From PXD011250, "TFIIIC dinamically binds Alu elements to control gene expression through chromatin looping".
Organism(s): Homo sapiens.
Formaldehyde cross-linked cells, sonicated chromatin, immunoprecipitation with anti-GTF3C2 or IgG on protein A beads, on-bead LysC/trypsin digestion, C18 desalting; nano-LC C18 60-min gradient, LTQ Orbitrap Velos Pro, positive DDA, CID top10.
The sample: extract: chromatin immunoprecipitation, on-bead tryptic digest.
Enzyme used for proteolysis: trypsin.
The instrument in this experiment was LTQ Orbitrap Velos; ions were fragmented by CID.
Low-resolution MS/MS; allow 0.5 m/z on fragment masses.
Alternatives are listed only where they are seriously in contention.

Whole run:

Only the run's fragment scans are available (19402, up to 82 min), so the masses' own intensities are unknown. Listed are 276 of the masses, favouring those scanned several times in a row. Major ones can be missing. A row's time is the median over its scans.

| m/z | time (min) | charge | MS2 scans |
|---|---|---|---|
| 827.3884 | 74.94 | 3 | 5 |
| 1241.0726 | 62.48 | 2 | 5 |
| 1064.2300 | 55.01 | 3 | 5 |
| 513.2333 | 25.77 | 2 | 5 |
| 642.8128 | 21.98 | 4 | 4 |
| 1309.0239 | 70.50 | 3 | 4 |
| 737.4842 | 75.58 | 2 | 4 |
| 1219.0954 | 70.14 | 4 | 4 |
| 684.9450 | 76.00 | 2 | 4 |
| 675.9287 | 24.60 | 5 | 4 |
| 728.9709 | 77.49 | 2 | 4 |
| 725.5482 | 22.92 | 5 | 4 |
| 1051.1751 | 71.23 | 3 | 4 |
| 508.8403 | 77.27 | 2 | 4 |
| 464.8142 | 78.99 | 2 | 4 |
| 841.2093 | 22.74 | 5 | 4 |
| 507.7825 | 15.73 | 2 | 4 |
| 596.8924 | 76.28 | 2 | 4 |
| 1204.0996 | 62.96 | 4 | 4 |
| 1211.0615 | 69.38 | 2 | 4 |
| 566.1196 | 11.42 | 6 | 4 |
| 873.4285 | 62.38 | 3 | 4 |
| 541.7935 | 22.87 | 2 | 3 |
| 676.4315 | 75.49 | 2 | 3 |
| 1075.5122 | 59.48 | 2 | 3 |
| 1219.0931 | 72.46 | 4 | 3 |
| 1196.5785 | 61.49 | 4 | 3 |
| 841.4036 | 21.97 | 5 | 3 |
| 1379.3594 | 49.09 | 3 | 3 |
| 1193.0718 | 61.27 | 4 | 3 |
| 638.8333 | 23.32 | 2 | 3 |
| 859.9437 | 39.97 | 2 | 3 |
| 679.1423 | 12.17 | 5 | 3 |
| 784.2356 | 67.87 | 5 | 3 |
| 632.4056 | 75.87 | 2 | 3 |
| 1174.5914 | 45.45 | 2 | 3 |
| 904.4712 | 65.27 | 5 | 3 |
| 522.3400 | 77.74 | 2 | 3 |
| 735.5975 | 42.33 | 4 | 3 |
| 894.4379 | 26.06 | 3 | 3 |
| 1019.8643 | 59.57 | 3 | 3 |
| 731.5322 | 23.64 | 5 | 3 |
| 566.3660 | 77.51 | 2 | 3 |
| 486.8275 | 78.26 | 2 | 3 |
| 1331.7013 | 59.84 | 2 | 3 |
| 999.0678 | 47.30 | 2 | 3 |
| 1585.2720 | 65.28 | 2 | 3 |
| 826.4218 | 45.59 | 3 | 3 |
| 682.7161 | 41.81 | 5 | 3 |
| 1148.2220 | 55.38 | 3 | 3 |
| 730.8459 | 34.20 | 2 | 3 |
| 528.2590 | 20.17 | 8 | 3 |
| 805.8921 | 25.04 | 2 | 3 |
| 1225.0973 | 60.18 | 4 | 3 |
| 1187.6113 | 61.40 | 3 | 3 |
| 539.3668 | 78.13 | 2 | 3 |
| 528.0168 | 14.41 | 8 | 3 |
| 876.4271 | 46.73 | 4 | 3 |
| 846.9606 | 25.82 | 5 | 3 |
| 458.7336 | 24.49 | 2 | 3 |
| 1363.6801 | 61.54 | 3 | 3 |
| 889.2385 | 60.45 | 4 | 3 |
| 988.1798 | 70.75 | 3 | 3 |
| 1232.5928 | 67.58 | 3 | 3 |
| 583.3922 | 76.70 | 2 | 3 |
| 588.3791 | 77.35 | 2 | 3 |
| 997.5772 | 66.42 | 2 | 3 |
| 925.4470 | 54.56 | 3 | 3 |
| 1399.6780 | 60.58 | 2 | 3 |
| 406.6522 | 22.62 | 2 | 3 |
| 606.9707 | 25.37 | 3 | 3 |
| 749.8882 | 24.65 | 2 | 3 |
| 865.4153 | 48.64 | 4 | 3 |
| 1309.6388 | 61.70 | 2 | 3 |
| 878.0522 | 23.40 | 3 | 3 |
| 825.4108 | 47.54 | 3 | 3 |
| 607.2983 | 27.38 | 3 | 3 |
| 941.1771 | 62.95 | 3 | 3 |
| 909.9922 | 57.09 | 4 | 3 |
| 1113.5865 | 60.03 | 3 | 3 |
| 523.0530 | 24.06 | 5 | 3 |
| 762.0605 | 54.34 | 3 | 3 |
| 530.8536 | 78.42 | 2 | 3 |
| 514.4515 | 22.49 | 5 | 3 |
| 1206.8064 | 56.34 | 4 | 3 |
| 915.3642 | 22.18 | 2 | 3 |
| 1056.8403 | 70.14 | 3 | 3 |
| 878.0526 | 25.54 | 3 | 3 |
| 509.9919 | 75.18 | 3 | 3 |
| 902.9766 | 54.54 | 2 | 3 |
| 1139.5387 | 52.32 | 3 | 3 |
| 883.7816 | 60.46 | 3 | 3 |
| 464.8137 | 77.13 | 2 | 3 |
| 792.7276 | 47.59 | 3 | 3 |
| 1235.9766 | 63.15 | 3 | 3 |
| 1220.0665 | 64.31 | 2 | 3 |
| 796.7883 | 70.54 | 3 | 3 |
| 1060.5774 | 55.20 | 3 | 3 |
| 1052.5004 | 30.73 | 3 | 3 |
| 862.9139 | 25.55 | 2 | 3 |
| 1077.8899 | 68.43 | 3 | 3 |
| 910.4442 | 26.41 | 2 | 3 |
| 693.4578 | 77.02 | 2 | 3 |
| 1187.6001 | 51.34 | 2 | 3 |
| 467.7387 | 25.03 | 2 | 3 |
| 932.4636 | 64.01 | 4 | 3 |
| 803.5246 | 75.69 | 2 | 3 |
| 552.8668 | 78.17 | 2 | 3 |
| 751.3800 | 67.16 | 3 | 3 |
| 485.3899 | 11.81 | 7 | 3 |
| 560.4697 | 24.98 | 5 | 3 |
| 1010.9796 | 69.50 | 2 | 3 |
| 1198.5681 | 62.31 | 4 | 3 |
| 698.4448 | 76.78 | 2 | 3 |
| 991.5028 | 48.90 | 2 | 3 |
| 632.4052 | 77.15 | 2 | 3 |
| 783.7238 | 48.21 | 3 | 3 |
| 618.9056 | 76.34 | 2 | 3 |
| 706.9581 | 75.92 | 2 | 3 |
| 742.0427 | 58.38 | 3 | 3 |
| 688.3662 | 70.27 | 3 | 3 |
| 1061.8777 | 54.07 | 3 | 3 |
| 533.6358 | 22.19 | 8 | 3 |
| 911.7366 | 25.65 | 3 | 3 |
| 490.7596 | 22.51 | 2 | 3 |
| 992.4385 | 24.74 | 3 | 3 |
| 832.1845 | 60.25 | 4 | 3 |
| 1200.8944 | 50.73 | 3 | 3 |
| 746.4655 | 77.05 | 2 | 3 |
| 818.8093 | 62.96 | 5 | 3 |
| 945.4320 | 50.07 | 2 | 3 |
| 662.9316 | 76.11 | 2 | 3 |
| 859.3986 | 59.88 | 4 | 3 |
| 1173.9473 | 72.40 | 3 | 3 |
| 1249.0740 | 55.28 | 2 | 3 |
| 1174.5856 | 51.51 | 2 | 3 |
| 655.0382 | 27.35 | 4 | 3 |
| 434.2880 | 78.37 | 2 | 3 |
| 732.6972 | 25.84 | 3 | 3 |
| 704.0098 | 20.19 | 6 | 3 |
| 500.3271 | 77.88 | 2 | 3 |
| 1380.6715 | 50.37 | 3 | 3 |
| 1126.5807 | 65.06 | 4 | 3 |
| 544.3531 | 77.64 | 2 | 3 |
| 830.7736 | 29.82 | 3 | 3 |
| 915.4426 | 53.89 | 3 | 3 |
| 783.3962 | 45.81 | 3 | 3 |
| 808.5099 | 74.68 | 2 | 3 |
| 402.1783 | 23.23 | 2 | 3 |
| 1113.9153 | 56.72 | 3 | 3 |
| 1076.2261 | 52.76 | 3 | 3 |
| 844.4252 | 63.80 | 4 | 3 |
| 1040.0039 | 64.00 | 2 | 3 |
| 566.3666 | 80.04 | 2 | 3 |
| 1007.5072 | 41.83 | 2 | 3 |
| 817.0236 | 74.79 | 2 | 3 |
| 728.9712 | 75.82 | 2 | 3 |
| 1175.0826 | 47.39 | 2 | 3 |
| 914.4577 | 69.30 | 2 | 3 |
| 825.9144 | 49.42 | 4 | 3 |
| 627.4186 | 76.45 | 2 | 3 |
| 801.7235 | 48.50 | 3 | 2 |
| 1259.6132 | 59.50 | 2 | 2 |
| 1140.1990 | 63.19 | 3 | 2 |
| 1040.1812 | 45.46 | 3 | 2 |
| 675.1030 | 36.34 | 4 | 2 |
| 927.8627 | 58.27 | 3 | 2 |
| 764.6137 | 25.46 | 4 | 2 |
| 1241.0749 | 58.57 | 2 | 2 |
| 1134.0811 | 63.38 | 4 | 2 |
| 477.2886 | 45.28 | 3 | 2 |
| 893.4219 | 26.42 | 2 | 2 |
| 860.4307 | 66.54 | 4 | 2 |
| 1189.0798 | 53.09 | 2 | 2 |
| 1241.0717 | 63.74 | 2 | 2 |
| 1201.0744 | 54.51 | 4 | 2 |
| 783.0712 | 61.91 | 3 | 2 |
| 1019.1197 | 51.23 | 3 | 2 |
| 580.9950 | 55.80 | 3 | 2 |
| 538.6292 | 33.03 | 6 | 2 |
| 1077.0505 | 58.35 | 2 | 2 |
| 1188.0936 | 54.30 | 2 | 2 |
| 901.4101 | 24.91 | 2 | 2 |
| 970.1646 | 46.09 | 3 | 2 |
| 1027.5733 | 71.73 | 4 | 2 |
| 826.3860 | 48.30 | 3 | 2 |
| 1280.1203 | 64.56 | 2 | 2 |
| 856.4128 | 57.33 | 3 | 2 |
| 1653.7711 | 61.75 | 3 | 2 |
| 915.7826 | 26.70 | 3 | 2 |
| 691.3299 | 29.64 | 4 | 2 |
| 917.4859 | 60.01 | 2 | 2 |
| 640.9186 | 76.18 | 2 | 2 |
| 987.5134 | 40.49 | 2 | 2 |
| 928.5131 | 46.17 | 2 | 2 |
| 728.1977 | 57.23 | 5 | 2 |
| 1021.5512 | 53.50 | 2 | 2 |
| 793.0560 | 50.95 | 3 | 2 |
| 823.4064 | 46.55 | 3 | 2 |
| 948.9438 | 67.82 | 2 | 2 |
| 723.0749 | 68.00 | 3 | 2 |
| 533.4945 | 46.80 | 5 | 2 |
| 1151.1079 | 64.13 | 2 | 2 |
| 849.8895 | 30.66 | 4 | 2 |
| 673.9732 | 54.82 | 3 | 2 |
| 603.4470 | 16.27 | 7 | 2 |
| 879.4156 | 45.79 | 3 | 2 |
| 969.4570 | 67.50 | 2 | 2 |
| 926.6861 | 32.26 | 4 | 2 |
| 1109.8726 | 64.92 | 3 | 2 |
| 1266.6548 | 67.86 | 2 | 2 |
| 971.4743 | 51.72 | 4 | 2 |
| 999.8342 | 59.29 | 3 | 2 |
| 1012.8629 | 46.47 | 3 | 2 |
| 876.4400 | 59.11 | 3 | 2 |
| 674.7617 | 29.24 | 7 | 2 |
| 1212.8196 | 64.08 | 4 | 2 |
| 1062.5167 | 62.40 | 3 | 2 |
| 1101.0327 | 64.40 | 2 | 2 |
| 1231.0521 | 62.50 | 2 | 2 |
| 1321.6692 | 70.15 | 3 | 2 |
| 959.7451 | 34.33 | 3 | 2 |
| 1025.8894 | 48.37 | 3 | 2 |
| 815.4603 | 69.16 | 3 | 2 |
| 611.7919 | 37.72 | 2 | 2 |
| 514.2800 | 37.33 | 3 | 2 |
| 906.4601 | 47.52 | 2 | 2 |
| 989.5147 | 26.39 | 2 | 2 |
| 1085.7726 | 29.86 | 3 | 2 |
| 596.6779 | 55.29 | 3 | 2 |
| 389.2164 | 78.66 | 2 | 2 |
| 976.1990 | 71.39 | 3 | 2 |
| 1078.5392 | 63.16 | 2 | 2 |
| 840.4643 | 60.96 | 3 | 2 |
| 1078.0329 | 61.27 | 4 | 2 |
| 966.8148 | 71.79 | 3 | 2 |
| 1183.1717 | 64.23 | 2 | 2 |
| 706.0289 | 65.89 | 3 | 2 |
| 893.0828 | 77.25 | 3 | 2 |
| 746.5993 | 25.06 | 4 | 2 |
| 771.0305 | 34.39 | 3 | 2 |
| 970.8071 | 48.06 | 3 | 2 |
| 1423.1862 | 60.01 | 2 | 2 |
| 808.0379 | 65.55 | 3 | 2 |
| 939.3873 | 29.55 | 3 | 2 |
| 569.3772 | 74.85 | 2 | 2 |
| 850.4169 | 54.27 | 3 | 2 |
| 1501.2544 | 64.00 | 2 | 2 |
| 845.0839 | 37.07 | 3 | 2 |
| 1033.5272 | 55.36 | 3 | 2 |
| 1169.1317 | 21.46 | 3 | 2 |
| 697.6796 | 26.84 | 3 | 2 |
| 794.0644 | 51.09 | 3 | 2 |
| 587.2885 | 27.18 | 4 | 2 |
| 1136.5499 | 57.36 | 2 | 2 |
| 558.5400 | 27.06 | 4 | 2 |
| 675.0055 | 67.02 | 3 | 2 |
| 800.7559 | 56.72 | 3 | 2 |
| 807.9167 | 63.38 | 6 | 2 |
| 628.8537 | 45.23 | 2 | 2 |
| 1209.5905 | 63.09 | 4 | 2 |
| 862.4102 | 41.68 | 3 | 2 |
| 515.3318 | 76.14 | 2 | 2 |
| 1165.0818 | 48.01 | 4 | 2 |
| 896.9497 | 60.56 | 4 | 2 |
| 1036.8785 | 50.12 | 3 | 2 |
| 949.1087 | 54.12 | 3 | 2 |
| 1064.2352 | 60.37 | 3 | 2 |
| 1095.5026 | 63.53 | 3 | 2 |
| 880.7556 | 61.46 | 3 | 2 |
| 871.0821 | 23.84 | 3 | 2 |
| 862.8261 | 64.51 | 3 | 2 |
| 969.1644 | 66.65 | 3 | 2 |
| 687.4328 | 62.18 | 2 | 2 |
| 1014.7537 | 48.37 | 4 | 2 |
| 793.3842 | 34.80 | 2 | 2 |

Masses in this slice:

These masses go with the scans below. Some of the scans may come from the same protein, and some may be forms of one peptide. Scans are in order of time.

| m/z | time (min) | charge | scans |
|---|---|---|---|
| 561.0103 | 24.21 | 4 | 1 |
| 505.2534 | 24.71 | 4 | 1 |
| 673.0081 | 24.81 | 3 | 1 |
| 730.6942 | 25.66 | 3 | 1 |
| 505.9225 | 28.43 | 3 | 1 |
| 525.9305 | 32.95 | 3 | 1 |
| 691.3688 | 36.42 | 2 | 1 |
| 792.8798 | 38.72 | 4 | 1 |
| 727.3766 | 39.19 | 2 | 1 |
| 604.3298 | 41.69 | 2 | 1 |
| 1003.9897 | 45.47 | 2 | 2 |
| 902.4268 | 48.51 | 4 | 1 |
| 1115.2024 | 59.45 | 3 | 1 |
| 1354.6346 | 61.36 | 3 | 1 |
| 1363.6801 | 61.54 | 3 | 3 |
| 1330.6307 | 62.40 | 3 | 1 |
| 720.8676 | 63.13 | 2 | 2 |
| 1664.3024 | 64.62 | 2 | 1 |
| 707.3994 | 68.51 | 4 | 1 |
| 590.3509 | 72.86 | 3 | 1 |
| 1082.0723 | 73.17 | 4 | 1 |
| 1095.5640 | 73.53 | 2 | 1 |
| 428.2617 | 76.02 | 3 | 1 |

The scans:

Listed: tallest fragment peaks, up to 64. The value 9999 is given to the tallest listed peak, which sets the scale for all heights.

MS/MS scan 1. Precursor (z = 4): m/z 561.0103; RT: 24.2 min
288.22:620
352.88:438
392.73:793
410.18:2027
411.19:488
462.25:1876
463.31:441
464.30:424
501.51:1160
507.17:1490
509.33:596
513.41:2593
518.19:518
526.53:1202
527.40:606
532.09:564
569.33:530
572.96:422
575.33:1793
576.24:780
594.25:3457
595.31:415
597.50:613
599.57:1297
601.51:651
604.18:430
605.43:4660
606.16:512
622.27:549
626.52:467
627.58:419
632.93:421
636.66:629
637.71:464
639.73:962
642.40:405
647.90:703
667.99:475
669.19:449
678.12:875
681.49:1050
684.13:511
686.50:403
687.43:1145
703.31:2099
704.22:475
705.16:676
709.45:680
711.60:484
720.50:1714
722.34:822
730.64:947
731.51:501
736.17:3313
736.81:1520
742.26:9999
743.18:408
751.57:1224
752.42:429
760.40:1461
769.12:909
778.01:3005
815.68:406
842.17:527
Labelled peaks: [(507.17, "y5"), (594.25, "y6"), (722.34, "y7"), (720.50, "y13++"), (778.01, "y14++"), (605.43, "y16+++"), (681.49, "y18+++"), (760.40, "b13++"), (410.18, "b4-H2O"), (751.57, "b13-H2O++"), (687.43, "b6 or b12-NH3++"), (595.31, "y6 iso1")]
What it could be:
* QAVEMKN[Deamidated]DKSEEEQSSSSVK	0.95
Source protein: Heterogeneous nuclear ribonucleoproteins C1/C2 (HNRNPC, P07910)

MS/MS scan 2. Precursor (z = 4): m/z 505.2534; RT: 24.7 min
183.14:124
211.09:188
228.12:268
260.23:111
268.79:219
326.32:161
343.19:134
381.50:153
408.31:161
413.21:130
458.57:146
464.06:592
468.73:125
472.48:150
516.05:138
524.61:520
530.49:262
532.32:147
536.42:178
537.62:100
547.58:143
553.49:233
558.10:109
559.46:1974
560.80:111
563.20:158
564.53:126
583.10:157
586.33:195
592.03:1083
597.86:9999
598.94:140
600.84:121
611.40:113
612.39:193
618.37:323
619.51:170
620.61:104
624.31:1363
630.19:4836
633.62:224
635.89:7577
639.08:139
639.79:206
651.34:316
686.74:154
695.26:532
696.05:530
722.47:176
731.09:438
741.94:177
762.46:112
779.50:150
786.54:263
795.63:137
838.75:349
Labelled peaks: [(268.79, "y4++"), (651.34, "y5"), (695.26, "y12++"), (464.06, "y12+++"), (731.09, "y13++"), (838.75, "y15++"), (559.46, "y15+++"), (597.86, "y16+++"), (635.89, "y17+++"), (228.12, "b2"), (592.03, "y16-H2O+++ or y16-NH3+++")]
What it could be:
* LNDSQAPKADAQQN[Deamidated]KFNK	0.90
Source protein: Immunoglobulin G-binding protein A (spa, P38507, Staphylococcus aureus), a common contaminant

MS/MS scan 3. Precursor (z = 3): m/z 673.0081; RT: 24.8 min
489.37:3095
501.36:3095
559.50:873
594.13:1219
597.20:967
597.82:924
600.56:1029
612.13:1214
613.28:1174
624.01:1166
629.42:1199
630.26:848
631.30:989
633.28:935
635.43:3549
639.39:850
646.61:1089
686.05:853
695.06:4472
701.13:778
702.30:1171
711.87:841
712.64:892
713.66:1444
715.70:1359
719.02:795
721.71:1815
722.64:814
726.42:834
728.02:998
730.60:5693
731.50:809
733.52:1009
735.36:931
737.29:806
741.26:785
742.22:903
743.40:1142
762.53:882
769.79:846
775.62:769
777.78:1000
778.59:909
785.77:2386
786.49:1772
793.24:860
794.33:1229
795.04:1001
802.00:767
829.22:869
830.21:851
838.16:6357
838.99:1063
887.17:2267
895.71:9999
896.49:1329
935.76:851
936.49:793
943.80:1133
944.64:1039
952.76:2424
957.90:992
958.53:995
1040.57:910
Against scan 2, this peptide measures about 0.98 Da lighter. The peaks in common include that scan's y12++, y13++ and y17+++.
Labelled peaks: [(489.37, "y8++"), (646.61, "y11++"), (695.06, "y12++"), (730.60, "y13++"), (794.33, "y14++"), (838.16, "y15++"), (895.71, "y16++"), (952.76, "y17++"), (635.43, "y17+++"), (726.42, "b7"), (1040.57, "b10"), (741.26, "b14++")]
What it could be:
* LNDSQAPKADAQQNKFNK	0.99
Source protein: Immunoglobulin G-binding protein A (spa, P38507, Staphylococcus aureus), a common contaminant

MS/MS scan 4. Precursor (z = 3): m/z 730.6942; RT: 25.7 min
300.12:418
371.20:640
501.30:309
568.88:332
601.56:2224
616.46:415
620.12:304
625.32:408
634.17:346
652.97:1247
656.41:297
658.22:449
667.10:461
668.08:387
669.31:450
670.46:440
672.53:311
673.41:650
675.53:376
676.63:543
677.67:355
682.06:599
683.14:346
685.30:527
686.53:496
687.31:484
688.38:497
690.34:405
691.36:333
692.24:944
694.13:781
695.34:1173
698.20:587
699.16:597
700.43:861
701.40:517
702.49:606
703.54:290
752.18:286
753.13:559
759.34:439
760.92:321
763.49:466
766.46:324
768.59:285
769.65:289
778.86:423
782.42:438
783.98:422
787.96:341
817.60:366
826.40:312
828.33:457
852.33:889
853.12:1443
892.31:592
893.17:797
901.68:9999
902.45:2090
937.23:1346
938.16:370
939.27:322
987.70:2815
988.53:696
Labelled peaks: [(853.12, "y16++"), (901.68, "y17++"), (601.56, "y17+++"), (937.23, "y18++"), (987.70, "y19++")]
What it could be:
* SETAPAETATPAPVEKS[Phospho]PAKK	0.75
* SETAPAETAT[Phospho]PAPVEKSPAKK	0.10
The peaks do not settle the modification site.
Source protein: Histone H1.5 (H1-5, P16401), if the peptide is right

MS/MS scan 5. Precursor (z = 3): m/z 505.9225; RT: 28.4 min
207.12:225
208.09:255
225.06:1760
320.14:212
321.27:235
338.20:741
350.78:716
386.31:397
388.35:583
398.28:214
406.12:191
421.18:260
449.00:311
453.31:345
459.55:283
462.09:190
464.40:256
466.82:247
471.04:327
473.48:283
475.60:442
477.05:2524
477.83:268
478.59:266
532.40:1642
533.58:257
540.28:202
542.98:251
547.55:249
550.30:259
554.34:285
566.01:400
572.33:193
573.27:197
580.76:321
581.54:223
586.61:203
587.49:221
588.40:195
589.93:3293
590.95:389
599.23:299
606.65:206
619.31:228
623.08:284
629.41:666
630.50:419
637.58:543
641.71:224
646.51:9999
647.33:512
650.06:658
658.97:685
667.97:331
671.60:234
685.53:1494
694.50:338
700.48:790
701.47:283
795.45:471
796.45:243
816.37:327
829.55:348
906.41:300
Labelled peaks: [(386.31, "y4"), (629.41, "y6"), (700.48, "y7"), (350.78, "y7++"), (829.55, "y8"), (532.40, "y10++"), (589.93, "y11++"), (646.51, "y12++"), (477.05, "y13+++"), (225.06, "b2"), (338.20, "b3"), (453.31, "b4"), (540.28, "b5"), (816.37, "b7"), (685.53, "b13++"), (207.12, "b2-H2O"), (701.47, "y7 iso1")]
What it could be:
* SHLDSFEASRPAAK	0.99
Source protein: Coiled-coil domain-containing protein 149 (CCDC149, Q6ZUS6)

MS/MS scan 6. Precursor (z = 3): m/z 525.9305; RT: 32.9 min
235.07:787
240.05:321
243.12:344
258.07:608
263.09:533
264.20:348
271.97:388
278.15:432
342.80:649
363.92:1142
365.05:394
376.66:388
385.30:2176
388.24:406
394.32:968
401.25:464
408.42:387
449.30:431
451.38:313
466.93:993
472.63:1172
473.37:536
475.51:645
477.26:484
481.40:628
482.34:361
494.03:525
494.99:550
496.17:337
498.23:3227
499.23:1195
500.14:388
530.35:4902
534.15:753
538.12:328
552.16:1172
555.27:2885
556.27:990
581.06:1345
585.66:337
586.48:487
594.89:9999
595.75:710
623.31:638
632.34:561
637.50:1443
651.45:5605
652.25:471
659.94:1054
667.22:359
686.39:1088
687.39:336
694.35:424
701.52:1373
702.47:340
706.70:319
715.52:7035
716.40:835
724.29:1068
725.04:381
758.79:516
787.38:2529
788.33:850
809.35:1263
Labelled peaks: [(388.24, "y3"), (555.27, "b4"), (472.63, "b7++"), (530.35, "b8++"), (594.89, "b9++"), (651.45, "b10++"), (715.52, "b11++"), (701.52, "y11-H2O++"), (556.27, "b4 iso1")]
What it could be:
* RRIEEMEDELQK	0.99
Source protein: Transport and Golgi organization protein 1 homolog (MIA3, Q5JRA6)

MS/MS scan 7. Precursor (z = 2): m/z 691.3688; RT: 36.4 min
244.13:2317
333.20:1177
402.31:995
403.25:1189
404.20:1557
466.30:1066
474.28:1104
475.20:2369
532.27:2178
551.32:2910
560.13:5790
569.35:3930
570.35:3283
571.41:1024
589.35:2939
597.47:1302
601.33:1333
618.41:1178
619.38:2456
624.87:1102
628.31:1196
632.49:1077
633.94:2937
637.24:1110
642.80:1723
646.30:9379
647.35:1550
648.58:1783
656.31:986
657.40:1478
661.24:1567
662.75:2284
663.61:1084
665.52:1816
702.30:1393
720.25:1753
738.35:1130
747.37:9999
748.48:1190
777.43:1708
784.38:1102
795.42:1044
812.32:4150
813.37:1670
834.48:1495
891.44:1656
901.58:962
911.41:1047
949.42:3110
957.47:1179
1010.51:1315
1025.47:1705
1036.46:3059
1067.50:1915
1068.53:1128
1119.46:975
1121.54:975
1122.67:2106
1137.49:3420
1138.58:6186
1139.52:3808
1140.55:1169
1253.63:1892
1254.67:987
Labelled peaks: [(244.13, "y2"), (570.35, "y5"), (784.38, "y7"), (1010.51, "y9"), (1067.50, "y10"), (1253.63, "y12"), (812.32, "b8"), (911.41, "b9"), (1025.47, "b10"), (1138.58, "b11"), (795.42, "b8-NH3"), (1121.54, "b11-NH3"), (618.41, "b12++ or y12-H2O++"), (571.41, "y5 iso1"), (813.37, "b8 iso1"), (1068.53, "y10 iso1"), (1139.52, "b11 iso1"), (1254.67, "y12 iso1")]
What it could be:
* KGEGPEVDVNLPK	0.99
Source protein: Neuroblast differentiation-associated protein AHNAK (AHNAK, Q09666)

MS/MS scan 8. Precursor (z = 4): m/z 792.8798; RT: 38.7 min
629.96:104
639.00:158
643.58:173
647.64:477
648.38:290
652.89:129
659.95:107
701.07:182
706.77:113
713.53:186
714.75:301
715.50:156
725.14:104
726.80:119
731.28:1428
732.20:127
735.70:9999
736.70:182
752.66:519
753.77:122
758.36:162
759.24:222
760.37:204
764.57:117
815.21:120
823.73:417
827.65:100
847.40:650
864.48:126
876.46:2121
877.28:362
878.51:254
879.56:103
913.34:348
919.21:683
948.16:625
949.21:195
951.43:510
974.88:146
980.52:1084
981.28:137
Labelled peaks: [(980.52, "y28+++")]
What it could be:
* DDPSQSANVLGEAQKLN[Deamidated]DSQAPKADAQQNK	0.20
* DDPSQSANVLGEAQKLNDSQAPKADAQQN[Deamidated]K	0.20
* DDPSQSANVLGEAQKLNDSQ[Deamidated]APKADAQQNK	0.05
* DDPSQSANVLGEAQKLNDSQAPKADAQQ[Deamidated]NK	0.05
The peaks do not settle the modification site.
Source protein: Immunoglobulin G-binding protein A (spa, P38507, Staphylococcus aureus), a common contaminant, if the peptide is right

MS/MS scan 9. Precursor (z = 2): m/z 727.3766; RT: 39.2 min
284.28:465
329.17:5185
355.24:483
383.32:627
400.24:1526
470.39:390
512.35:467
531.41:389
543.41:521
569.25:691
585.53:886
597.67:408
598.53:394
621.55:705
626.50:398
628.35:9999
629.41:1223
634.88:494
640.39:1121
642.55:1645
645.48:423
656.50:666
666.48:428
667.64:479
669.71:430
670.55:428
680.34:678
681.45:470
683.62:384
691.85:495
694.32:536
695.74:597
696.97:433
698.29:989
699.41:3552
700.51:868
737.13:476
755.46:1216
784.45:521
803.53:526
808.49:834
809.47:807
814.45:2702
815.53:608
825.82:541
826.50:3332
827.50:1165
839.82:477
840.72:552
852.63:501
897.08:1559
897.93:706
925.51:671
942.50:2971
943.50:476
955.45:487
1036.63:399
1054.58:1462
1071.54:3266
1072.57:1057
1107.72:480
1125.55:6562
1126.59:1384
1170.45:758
Labelled peaks: [(329.17, "y3"), (400.24, "y4"), (531.41, "y5"), (628.35, "y6"), (699.41, "y7"), (814.45, "y8"), (942.50, "y9"), (1071.54, "y10"), (642.55, "y12++"), (284.28, "b3"), (383.32, "b4"), (512.35, "b5"), (640.39, "b6"), (755.46, "b7"), (826.50, "b8"), (1054.58, "b10"), (1125.55, "b11"), (925.51, "y9-NH3"), (808.49, "b8-H2O"), (1036.63, "b10-H2O"), (355.24, "a4"), (629.41, "y6 iso1"), (700.51, "y7 iso1"), (815.53, "y8 iso1"), (827.50, "b8 iso1"), (943.50, "y9 iso1"), (1072.57, "y10 iso1"), (1126.59, "b11 iso1")]
What it could be:
* VALVEQDAPMAPGR	0.99
Source protein: Progesterone receptor (PGR, P06401)

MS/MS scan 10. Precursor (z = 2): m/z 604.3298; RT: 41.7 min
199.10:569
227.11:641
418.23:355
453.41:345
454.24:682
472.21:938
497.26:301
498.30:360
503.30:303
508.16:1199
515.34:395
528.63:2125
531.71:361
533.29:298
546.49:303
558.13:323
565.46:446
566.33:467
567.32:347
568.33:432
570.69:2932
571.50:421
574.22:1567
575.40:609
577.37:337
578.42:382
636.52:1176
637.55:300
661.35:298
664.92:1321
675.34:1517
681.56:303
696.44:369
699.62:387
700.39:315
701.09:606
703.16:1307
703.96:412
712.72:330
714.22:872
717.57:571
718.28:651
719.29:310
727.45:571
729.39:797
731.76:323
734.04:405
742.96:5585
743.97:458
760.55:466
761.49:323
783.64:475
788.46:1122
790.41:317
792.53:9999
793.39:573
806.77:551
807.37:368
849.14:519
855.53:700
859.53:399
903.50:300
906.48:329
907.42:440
Labelled peaks: [(418.23, "y4"), (574.22, "y6"), (675.34, "y7"), (788.46, "y8"), (859.53, "y9"), (533.29, "b6"), (790.41, "b9"), (903.50, "b10"), (508.16, "y11-H2O++"), (575.40, "y6 iso1")]
What it could be:
* SSSSALTGVLSAK	0.90
Source protein: Coiled-coil domain-containing protein 149 (CCDC149, Q6ZUS6)

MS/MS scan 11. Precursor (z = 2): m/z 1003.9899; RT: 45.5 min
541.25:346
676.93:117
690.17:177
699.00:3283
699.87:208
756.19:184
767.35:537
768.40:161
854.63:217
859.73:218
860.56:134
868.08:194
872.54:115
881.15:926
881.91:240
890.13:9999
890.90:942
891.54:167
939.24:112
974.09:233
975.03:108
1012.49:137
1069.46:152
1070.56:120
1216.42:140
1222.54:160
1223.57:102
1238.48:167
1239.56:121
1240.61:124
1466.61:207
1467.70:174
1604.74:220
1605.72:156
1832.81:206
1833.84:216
Labelled peaks: [(541.25, "y4"), (767.35, "y6"), (699.00, "y10++"), (854.63, "y13++"), (890.13, "y14++"), (1240.61, "b10"), (1466.61, "b12"), (1832.81, "b15"), (881.15, "y14-H2O++"), (768.40, "y6 iso1"), (1467.70, "b12 iso1"), (1833.84, "b15 iso1")]
What it could be:
* LDAPVDYFYRPETQHR	0.90
Source protein: General transcription factor 3C polypeptide 5 (GTF3C5, Q9Y5Q8)

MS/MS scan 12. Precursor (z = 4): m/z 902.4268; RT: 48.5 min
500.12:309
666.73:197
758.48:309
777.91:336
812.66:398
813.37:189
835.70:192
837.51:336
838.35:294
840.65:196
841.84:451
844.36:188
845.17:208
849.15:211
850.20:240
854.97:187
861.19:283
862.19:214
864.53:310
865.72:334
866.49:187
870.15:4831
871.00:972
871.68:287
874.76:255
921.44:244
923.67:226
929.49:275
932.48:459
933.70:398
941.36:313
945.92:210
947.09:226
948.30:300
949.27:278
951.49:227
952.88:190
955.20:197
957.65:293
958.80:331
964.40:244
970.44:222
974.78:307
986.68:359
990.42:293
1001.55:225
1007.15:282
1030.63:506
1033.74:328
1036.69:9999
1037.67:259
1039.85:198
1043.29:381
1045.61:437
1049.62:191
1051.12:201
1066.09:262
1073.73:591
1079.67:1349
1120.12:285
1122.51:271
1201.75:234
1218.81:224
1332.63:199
Labelled peaks: nothing assigned
What it could be: unidentified

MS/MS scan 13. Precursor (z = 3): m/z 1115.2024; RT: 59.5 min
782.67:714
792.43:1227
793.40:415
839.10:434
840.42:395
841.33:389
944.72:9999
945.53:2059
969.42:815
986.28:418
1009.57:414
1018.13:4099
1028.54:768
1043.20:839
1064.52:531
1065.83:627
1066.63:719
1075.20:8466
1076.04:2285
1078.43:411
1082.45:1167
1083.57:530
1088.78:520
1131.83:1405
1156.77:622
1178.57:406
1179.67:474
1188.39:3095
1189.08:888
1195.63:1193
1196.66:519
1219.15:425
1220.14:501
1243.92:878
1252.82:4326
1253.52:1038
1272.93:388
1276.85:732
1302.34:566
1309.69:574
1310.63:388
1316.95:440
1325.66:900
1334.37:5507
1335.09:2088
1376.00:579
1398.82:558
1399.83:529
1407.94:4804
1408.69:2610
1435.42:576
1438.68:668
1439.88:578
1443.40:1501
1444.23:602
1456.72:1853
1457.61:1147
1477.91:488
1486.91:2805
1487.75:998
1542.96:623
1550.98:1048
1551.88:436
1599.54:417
Labelled peaks: [(792.43, "y7"), (839.10, "y14++"), (944.72, "y16++"), (1018.13, "y17++"), (1075.20, "y18++"), (1131.83, "y19++"), (1188.39, "y20++"), (1252.82, "y21++"), (1334.37, "y22++"), (1407.94, "y23++"), (1443.40, "y24++"), (1486.91, "y25++"), (1550.98, "y26++"), (840.42, "b7"), (969.42, "b8"), (1082.45, "b9"), (1195.63, "b10"), (1309.69, "b11"), (1456.72, "b12"), (1219.15, "b20++"), (1435.42, "b24++"), (1064.52, "b9-H2O"), (1178.57, "b10-NH3"), (1438.68, "b12-H2O"), (793.40, "y7 iso1"), (1083.57, "b9 iso1"), (1196.66, "b10 iso1"), (1310.63, "b11 iso1"), (1439.88, "b12-H2O iso1"), (1457.61, "b12 iso1")]
What it could be:
* DQQSAFYEILNM[Oxidation]PNLNEEQRN[Deamidated]GFIQSLK	0.85
* DQQSAFYEILNM[Oxidation]PNLN[Deamidated]EEQRNGFIQSLK	0.05
The peaks do not settle the modification site.
Source protein: Immunoglobulin G-binding protein A (spa, P38507, Staphylococcus aureus), a common contaminant

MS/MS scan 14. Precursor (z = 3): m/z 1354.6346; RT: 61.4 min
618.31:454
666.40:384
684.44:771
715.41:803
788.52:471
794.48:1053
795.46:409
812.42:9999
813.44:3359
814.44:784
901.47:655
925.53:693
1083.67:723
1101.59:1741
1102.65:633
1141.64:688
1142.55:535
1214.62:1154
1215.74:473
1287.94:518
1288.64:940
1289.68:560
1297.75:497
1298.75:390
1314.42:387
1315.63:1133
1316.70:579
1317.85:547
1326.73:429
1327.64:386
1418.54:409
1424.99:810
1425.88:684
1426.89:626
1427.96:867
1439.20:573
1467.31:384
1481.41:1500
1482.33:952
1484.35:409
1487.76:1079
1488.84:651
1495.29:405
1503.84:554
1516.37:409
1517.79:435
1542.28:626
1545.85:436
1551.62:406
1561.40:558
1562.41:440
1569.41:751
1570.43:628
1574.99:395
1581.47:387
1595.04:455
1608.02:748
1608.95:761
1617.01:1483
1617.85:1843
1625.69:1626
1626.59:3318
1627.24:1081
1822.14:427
Labelled peaks: [(618.31, "y6"), (715.41, "y7"), (812.42, "y8"), (925.53, "y9"), (1141.64, "y11"), (1288.64, "y12"), (1503.84, "y14"), (1424.99, "y27++"), (1481.41, "y28++"), (1581.47, "y30++"), (788.52, "b8"), (901.47, "b9"), (1101.59, "b11"), (1214.62, "b12"), (1315.63, "b13"), (1487.76, "b15"), (1569.41, "b30++"), (1625.69, "b31++"), (794.48, "y8-H2O"), (1083.67, "b11-H2O"), (1297.75, "b13-H2O"), (1617.01, "b31-H2O++ or y15"), (813.44, "y8 iso1"), (1102.65, "b11 iso1"), (1142.55, "y11 iso1"), (1215.74, "b12 iso1"), (1289.68, "y12 iso1"), (1316.70, "b13 iso1"), (1488.84, "b15 iso1")]
What it could be:
* AASKDDSIITVLTGN[Deamidated]GDYYSSGNDLTNFTDIPPGGVEEK	0.75
Source protein: Enoyl-CoA delta isomerase 2 (ECI2, O75521), if the peptide is right

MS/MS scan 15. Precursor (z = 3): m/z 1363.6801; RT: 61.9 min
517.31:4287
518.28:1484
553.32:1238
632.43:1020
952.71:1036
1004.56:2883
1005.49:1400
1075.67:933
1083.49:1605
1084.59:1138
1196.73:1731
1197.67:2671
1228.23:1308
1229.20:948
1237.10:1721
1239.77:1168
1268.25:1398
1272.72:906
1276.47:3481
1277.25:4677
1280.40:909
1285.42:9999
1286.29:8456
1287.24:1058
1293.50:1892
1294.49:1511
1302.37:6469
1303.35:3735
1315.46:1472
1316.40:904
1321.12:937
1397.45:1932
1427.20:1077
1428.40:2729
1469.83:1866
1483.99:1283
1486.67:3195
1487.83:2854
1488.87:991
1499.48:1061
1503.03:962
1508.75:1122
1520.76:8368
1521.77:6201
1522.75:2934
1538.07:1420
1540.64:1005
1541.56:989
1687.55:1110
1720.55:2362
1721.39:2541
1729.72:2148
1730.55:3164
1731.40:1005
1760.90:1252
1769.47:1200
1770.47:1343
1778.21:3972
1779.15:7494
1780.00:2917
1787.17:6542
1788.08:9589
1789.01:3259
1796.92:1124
Labelled peaks: [(517.31, "y5"), (632.43, "y6"), (1075.67, "y10"), (1520.76, "y14"), (1196.73, "y21++"), (1302.37, "y23++"), (1427.20, "y25++"), (1483.99, "y26++"), (1540.64, "y27++"), (1486.67, "b12"), (1285.42, "b21++"), (1729.72, "b29++"), (1787.17, "b30++"), (1720.55, "b29-H2O++"), (518.28, "y5 iso1"), (1487.83, "b12 iso1"), (1521.77, "y14 iso1")]
What it could be:
* EQQNAFYEILHLPNLTEEQRN[Deamidated]GFIQSLKDDPSVSK	0.70
* EQQNAFYEILHLPNLTEEQR[Deamidated]NGFIQSLKDDPSVSK	0.10
The peaks do not settle the modification site.
Source protein: Immunoglobulin G-binding protein A (spa, P38507, Staphylococcus aureus), a common contaminant

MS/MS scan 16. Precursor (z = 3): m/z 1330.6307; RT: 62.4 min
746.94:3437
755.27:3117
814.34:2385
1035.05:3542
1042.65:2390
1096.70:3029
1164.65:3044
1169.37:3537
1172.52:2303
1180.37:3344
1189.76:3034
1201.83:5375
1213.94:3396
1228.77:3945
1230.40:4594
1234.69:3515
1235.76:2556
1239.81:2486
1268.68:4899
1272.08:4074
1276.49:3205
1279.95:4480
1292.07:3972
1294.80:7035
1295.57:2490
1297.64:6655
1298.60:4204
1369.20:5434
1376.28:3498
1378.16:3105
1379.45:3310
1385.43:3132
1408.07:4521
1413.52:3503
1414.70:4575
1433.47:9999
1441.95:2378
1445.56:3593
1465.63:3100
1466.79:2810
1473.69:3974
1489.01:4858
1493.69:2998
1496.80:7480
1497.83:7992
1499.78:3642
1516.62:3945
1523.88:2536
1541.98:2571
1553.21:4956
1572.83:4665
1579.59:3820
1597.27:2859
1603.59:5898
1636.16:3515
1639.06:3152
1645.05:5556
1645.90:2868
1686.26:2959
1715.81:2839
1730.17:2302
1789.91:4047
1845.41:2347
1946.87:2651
Labelled peaks: nothing assigned
What it could be: unknown

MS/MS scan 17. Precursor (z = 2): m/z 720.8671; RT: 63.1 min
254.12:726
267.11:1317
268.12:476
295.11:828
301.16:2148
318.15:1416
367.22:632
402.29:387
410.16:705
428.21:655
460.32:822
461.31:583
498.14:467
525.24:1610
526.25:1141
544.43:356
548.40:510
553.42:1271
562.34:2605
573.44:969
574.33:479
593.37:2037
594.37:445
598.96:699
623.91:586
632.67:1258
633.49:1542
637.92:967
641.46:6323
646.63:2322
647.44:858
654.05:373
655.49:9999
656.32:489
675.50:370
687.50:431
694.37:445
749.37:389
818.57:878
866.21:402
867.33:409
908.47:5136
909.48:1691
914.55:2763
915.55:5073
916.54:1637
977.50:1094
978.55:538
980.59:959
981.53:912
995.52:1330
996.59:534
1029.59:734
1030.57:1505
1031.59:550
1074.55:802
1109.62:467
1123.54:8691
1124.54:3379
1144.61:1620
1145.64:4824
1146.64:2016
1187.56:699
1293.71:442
Labelled peaks: [(916.54, "y8"), (525.24, "b5"), (908.47, "b8"), (995.52, "b9"), (655.49, "y12-H2O++"), (410.16, "b4-H2O"), (977.50, "b9-H2O"), (909.48, "b8 iso1")]
What it could be:
* LGPC[Carbamidomethyl]PRNISDPSK	0.98
Source protein: A disintegrin and metalloproteinase with thrombospondin motifs 2 (ADAMTS2, O95450)

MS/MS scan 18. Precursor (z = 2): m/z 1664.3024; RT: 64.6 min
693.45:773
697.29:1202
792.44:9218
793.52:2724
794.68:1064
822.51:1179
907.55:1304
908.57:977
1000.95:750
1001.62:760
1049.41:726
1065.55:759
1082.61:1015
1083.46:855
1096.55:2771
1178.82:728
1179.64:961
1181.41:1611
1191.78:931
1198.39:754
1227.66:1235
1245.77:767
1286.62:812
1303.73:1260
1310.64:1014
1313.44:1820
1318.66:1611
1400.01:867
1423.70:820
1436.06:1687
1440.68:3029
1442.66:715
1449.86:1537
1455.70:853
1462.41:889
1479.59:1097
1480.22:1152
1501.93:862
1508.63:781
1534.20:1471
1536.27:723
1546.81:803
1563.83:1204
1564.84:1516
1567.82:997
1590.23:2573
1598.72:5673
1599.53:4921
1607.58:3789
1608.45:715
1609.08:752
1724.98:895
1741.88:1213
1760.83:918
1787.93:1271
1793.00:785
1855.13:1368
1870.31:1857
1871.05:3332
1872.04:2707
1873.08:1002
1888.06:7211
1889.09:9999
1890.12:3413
Compared with scan 13, this peptide measures about 16.00 Da lighter. Shared peaks include scan 13's b9 and y7. Moved by the same mass, divided by the ion's charge: scan 13's b12 to 1440.68, y23++ to 1400.01.
Labelled peaks: [(792.44, "y7"), (907.55, "y8"), (1191.78, "y10"), (1449.86, "y12"), (1563.83, "y13"), (1888.06, "y16"), (1400.01, "y23++"), (1082.61, "b9"), (1440.68, "b12"), (1303.73, "y11-NH3"), (1546.81, "y13-NH3"), (822.51, "b7-H2O"), (1065.55, "b9-NH3"), (1423.70, "b12-NH3"), (793.52, "y7 iso1"), (1083.46, "b9 iso1"), (1889.09, "y16 iso1")]
What it could be:
* DQQSAFYEILNMPNLNEEQRN[Deamidated]GFIQSLK	0.70
Source protein: Immunoglobulin G-binding protein A (spa, P38507, Staphylococcus aureus), a common contaminant, if the peptide is right

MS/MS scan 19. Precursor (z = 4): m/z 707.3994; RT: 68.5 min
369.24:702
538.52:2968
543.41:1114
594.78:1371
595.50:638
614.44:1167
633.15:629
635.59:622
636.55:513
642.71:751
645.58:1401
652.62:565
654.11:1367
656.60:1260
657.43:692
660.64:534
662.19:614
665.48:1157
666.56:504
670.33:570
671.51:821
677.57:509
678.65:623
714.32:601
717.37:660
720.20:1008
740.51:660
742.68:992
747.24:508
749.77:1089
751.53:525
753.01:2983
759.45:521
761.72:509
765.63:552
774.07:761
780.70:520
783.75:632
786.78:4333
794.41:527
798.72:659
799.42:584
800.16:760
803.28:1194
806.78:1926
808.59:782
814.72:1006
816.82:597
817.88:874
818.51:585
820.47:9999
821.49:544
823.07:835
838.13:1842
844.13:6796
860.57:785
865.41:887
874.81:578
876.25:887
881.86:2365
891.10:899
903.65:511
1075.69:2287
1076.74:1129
Labelled peaks: [(543.41, "y5"), (614.44, "y6"), (751.53, "y7"), (865.41, "y8"), (1075.69, "y10"), (538.52, "y10++"), (749.77, "y14++"), (874.81, "y16++"), (753.01, "y20+++"), (786.78, "y21+++"), (844.13, "y23+++"), (881.86, "y24+++"), (369.24, "b4"), (670.33, "b7"), (665.48, "b12++"), (799.42, "b8-H2O"), (1076.74, "y10 iso1")]
What it could be:
* SPLATTVM[Oxidation]DFIHVPILPLNHALLAAR	0.99
Source protein: Progesterone receptor (PGR, P06401)

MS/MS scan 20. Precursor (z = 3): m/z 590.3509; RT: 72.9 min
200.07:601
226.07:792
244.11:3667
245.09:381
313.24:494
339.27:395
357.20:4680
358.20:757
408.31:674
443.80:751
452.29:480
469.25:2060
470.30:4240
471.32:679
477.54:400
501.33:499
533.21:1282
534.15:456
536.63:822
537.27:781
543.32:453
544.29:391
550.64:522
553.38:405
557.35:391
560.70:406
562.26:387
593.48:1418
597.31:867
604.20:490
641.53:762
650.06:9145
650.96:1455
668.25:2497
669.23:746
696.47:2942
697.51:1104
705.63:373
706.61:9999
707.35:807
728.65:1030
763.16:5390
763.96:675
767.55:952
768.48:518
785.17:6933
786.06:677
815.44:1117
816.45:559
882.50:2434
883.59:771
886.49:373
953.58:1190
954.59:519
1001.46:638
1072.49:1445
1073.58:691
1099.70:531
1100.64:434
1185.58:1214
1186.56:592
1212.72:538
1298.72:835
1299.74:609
Labelled peaks: [(357.20, "y3"), (470.30, "y4"), (815.44, "y7"), (408.31, "y7++"), (650.06, "b11++"), (707.35, "b12++"), (339.27, "y3-H2O"), (452.29, "y4-H2O"), (696.47, "y6-H2O"), (1185.58, "b10-NH3"), (200.07, "a2"), (313.24, "a3"), (469.25, "b8-NH3++ or b8-H2O++"), (358.20, "y3 iso1"), (471.32, "y4 iso1"), (697.51, "y6-H2O iso1"), (816.45, "y7 iso1"), (1186.56, "b10-NH3 iso1")]
What it could be:
* NLLSKLRETM[Oxidation]PLPLK	0.30
Source protein: Regulator of G-protein signaling 7-binding protein (RGS7BP, Q6MZT1), if the peptide is right

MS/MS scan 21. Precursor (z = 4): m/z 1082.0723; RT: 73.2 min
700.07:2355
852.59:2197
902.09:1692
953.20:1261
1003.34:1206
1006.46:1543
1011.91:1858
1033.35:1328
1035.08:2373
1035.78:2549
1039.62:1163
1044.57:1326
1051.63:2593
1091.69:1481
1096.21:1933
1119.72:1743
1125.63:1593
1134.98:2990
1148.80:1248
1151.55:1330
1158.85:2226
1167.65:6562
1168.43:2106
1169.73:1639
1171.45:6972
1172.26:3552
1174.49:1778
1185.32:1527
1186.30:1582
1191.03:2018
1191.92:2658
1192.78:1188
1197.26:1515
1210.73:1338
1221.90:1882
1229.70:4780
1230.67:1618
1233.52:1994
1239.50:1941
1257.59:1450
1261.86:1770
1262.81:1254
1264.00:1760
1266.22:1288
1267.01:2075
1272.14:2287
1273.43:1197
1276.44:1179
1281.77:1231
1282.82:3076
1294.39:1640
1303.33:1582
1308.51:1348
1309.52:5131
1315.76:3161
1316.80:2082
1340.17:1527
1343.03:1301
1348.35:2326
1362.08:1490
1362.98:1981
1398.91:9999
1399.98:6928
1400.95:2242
Labelled peaks: [(1398.91, "y13"), (1171.45, "y21++"), (1221.90, "y22++"), (1229.70, "y34+++"), (1125.63, "b11"), (1158.85, "b22++"), (1399.98, "y13 iso1")]
What it could be:
* VALVEQDAPMAPGRS[Phospho]PLATTVMDFIHVPILPLNHALLAAR	0.25
* SPQPARPGSAAVPGAAFAPIPRSPLPAGPSSC[Carbamidomethyl]TSPRSPLPAPPR	0.15
The fragments do not clearly separate these candidates.
Source protein: Progesterone receptor (PGR, P06401), if the peptide is right

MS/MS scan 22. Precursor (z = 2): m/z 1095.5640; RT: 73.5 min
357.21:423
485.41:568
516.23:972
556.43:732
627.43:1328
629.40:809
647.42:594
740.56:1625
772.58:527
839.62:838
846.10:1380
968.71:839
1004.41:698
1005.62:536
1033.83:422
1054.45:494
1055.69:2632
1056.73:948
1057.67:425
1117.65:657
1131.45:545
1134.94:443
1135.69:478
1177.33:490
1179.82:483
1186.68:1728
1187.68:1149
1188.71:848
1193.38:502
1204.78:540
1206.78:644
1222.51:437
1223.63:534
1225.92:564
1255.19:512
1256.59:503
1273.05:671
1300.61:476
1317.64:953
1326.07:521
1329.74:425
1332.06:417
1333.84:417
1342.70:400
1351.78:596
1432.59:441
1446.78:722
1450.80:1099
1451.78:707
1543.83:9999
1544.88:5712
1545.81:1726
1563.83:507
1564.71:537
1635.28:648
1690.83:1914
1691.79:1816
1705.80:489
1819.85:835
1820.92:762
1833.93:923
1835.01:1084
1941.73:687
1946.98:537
Labelled peaks: [(357.21, "y3"), (485.41, "y4"), (556.43, "y5"), (627.43, "y6"), (740.56, "y7"), (839.62, "y8"), (968.71, "y9"), (1055.69, "y10"), (1186.68, "y11"), (1317.64, "y12"), (1446.78, "y13"), (1543.83, "y14"), (772.58, "y14++"), (1690.83, "y15"), (846.10, "y15++"), (1819.85, "y16"), (647.42, "b6"), (1004.41, "b9"), (1135.69, "b10"), (1222.51, "b11"), (1351.78, "b12"), (1450.80, "b13"), (1563.83, "b14"), (1705.80, "b16"), (1833.93, "b17"), (1946.98, "b18"), (629.40, "b6-H2O"), (1117.65, "b10-H2O"), (1432.59, "b13-H2O"), (1056.73, "y10 iso1"), (1187.68, "y11 iso1"), (1451.78, "b13 iso1"), (1544.88, "y14 iso1"), (1564.71, "b14 iso1"), (1691.79, "y15 iso1"), (1820.92, "y16 iso1"), (1835.01, "b17 iso1")]
What it could be:
* ALSVEFPEMMSEVIAAQLPK	0.99
Source protein: Progesterone receptor (PGR, P06401)

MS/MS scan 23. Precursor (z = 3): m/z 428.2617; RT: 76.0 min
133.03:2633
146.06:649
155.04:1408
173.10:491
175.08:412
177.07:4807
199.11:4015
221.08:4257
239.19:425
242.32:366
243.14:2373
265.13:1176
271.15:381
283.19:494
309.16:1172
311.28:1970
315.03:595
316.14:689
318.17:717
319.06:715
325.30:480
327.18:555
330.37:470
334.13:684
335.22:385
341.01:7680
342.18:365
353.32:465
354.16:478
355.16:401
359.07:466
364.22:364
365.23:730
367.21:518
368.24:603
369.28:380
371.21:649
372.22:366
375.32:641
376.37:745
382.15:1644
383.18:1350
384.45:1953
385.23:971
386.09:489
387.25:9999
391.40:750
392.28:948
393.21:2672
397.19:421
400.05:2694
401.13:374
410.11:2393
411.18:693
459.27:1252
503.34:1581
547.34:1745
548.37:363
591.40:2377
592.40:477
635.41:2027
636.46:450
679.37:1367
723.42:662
Labelled peaks: nothing assigned
What it could be: unassigned

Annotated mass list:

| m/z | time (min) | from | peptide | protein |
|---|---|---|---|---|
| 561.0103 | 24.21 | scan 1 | QAVEMKN[Deamidated]DKSEEEQSSSSVK | HNRNPC |
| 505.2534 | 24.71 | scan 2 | LNDSQAPKADAQQN[Deamidated]KFNK | spa of Staphylococcus aureus, a contaminant |
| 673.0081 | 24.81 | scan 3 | LNDSQAPKADAQQNKFNK | spa of Staphylococcus aureus, a contaminant |
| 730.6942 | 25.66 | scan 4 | SETAPAETATPAPVEKS[Phospho]PAKK (uncertain) | H1-5, if the peptide is right |
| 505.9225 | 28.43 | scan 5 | SHLDSFEASRPAAK | CCDC149 |
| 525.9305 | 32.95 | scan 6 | RRIEEMEDELQK | MIA3 |
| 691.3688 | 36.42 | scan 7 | KGEGPEVDVNLPK | AHNAK |
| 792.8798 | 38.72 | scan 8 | DDPSQSANVLGEAQKLN[Deamidated]DSQAPKADAQQNK (only a guess) | spa of Staphylococcus aureus, a contaminant, if the peptide is right |
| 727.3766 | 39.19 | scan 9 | VALVEQDAPMAPGR | PGR |
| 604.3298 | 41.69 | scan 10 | SSSSALTGVLSAK | CCDC149 |
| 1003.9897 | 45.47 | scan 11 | LDAPVDYFYRPETQHR | GTF3C5 |
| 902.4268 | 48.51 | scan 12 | unassigned | - |
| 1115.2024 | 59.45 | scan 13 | DQQSAFYEILNM[Oxidation]PNLNEEQRN[Deamidated]GFIQSLK (site uncertain) | spa of Staphylococcus aureus, a contaminant |
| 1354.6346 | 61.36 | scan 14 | AASKDDSIITVLTGN[Deamidated]GDYYSSGNDLTNFTDIPPGGVEEK (uncertain) | ECI2, if the peptide is right |
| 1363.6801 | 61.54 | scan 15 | EQQNAFYEILHLPNLTEEQRN[Deamidated]GFIQSLKDDPSVSK (site uncertain) | spa of Staphylococcus aureus, a contaminant |
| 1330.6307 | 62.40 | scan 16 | unassigned | - |
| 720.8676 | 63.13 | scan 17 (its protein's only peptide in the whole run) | LGPC[Carbamidomethyl]PRNISDPSK | ADAMTS2 (rests on one peptide) |
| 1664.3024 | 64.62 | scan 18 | DQQSAFYEILNMPNLNEEQRN[Deamidated]GFIQSLK (uncertain) | spa of Staphylococcus aureus, a contaminant, if the peptide is right |
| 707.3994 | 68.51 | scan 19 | SPLATTVM[Oxidation]DFIHVPILPLNHALLAAR | PGR |
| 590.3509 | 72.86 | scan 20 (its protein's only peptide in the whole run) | NLLSKLRETM[Oxidation]PLPLK (only a guess) | RGS7BP, if the peptide is right (rests on one peptide) |
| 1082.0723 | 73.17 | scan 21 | VALVEQDAPMAPGRS[Phospho]PLATTVMDFIHVPILPLNHALLAAR (only a guess) | PGR, if the peptide is right |
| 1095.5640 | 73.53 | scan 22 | ALSVEFPEMMSEVIAAQLPK | PGR |
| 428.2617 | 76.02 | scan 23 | unassigned | - |

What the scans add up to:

- Scans 2, 3, 13 and 15: 3 peptides of Immunoglobulin G-binding protein A (spa, P38507, Staphylococcus aureus), a common contaminant. These scans cover residues 85-130 and 277-311 of its 508 residues. Scans 8 and 18 may belong here too.
- Scans 5 and 10: 2 peptides of Coiled-coil domain-containing protein 149 (CCDC149, Q6ZUS6). These scans cover residues 205-217 and 439-452 of its 474 residues.
- Scans 9, 19 and 22: 3 peptides of Progesterone receptor (PGR, P06401). These scans cover residues 280-319 and 900-919 of its 933 residues. Scan 21 may belong here too.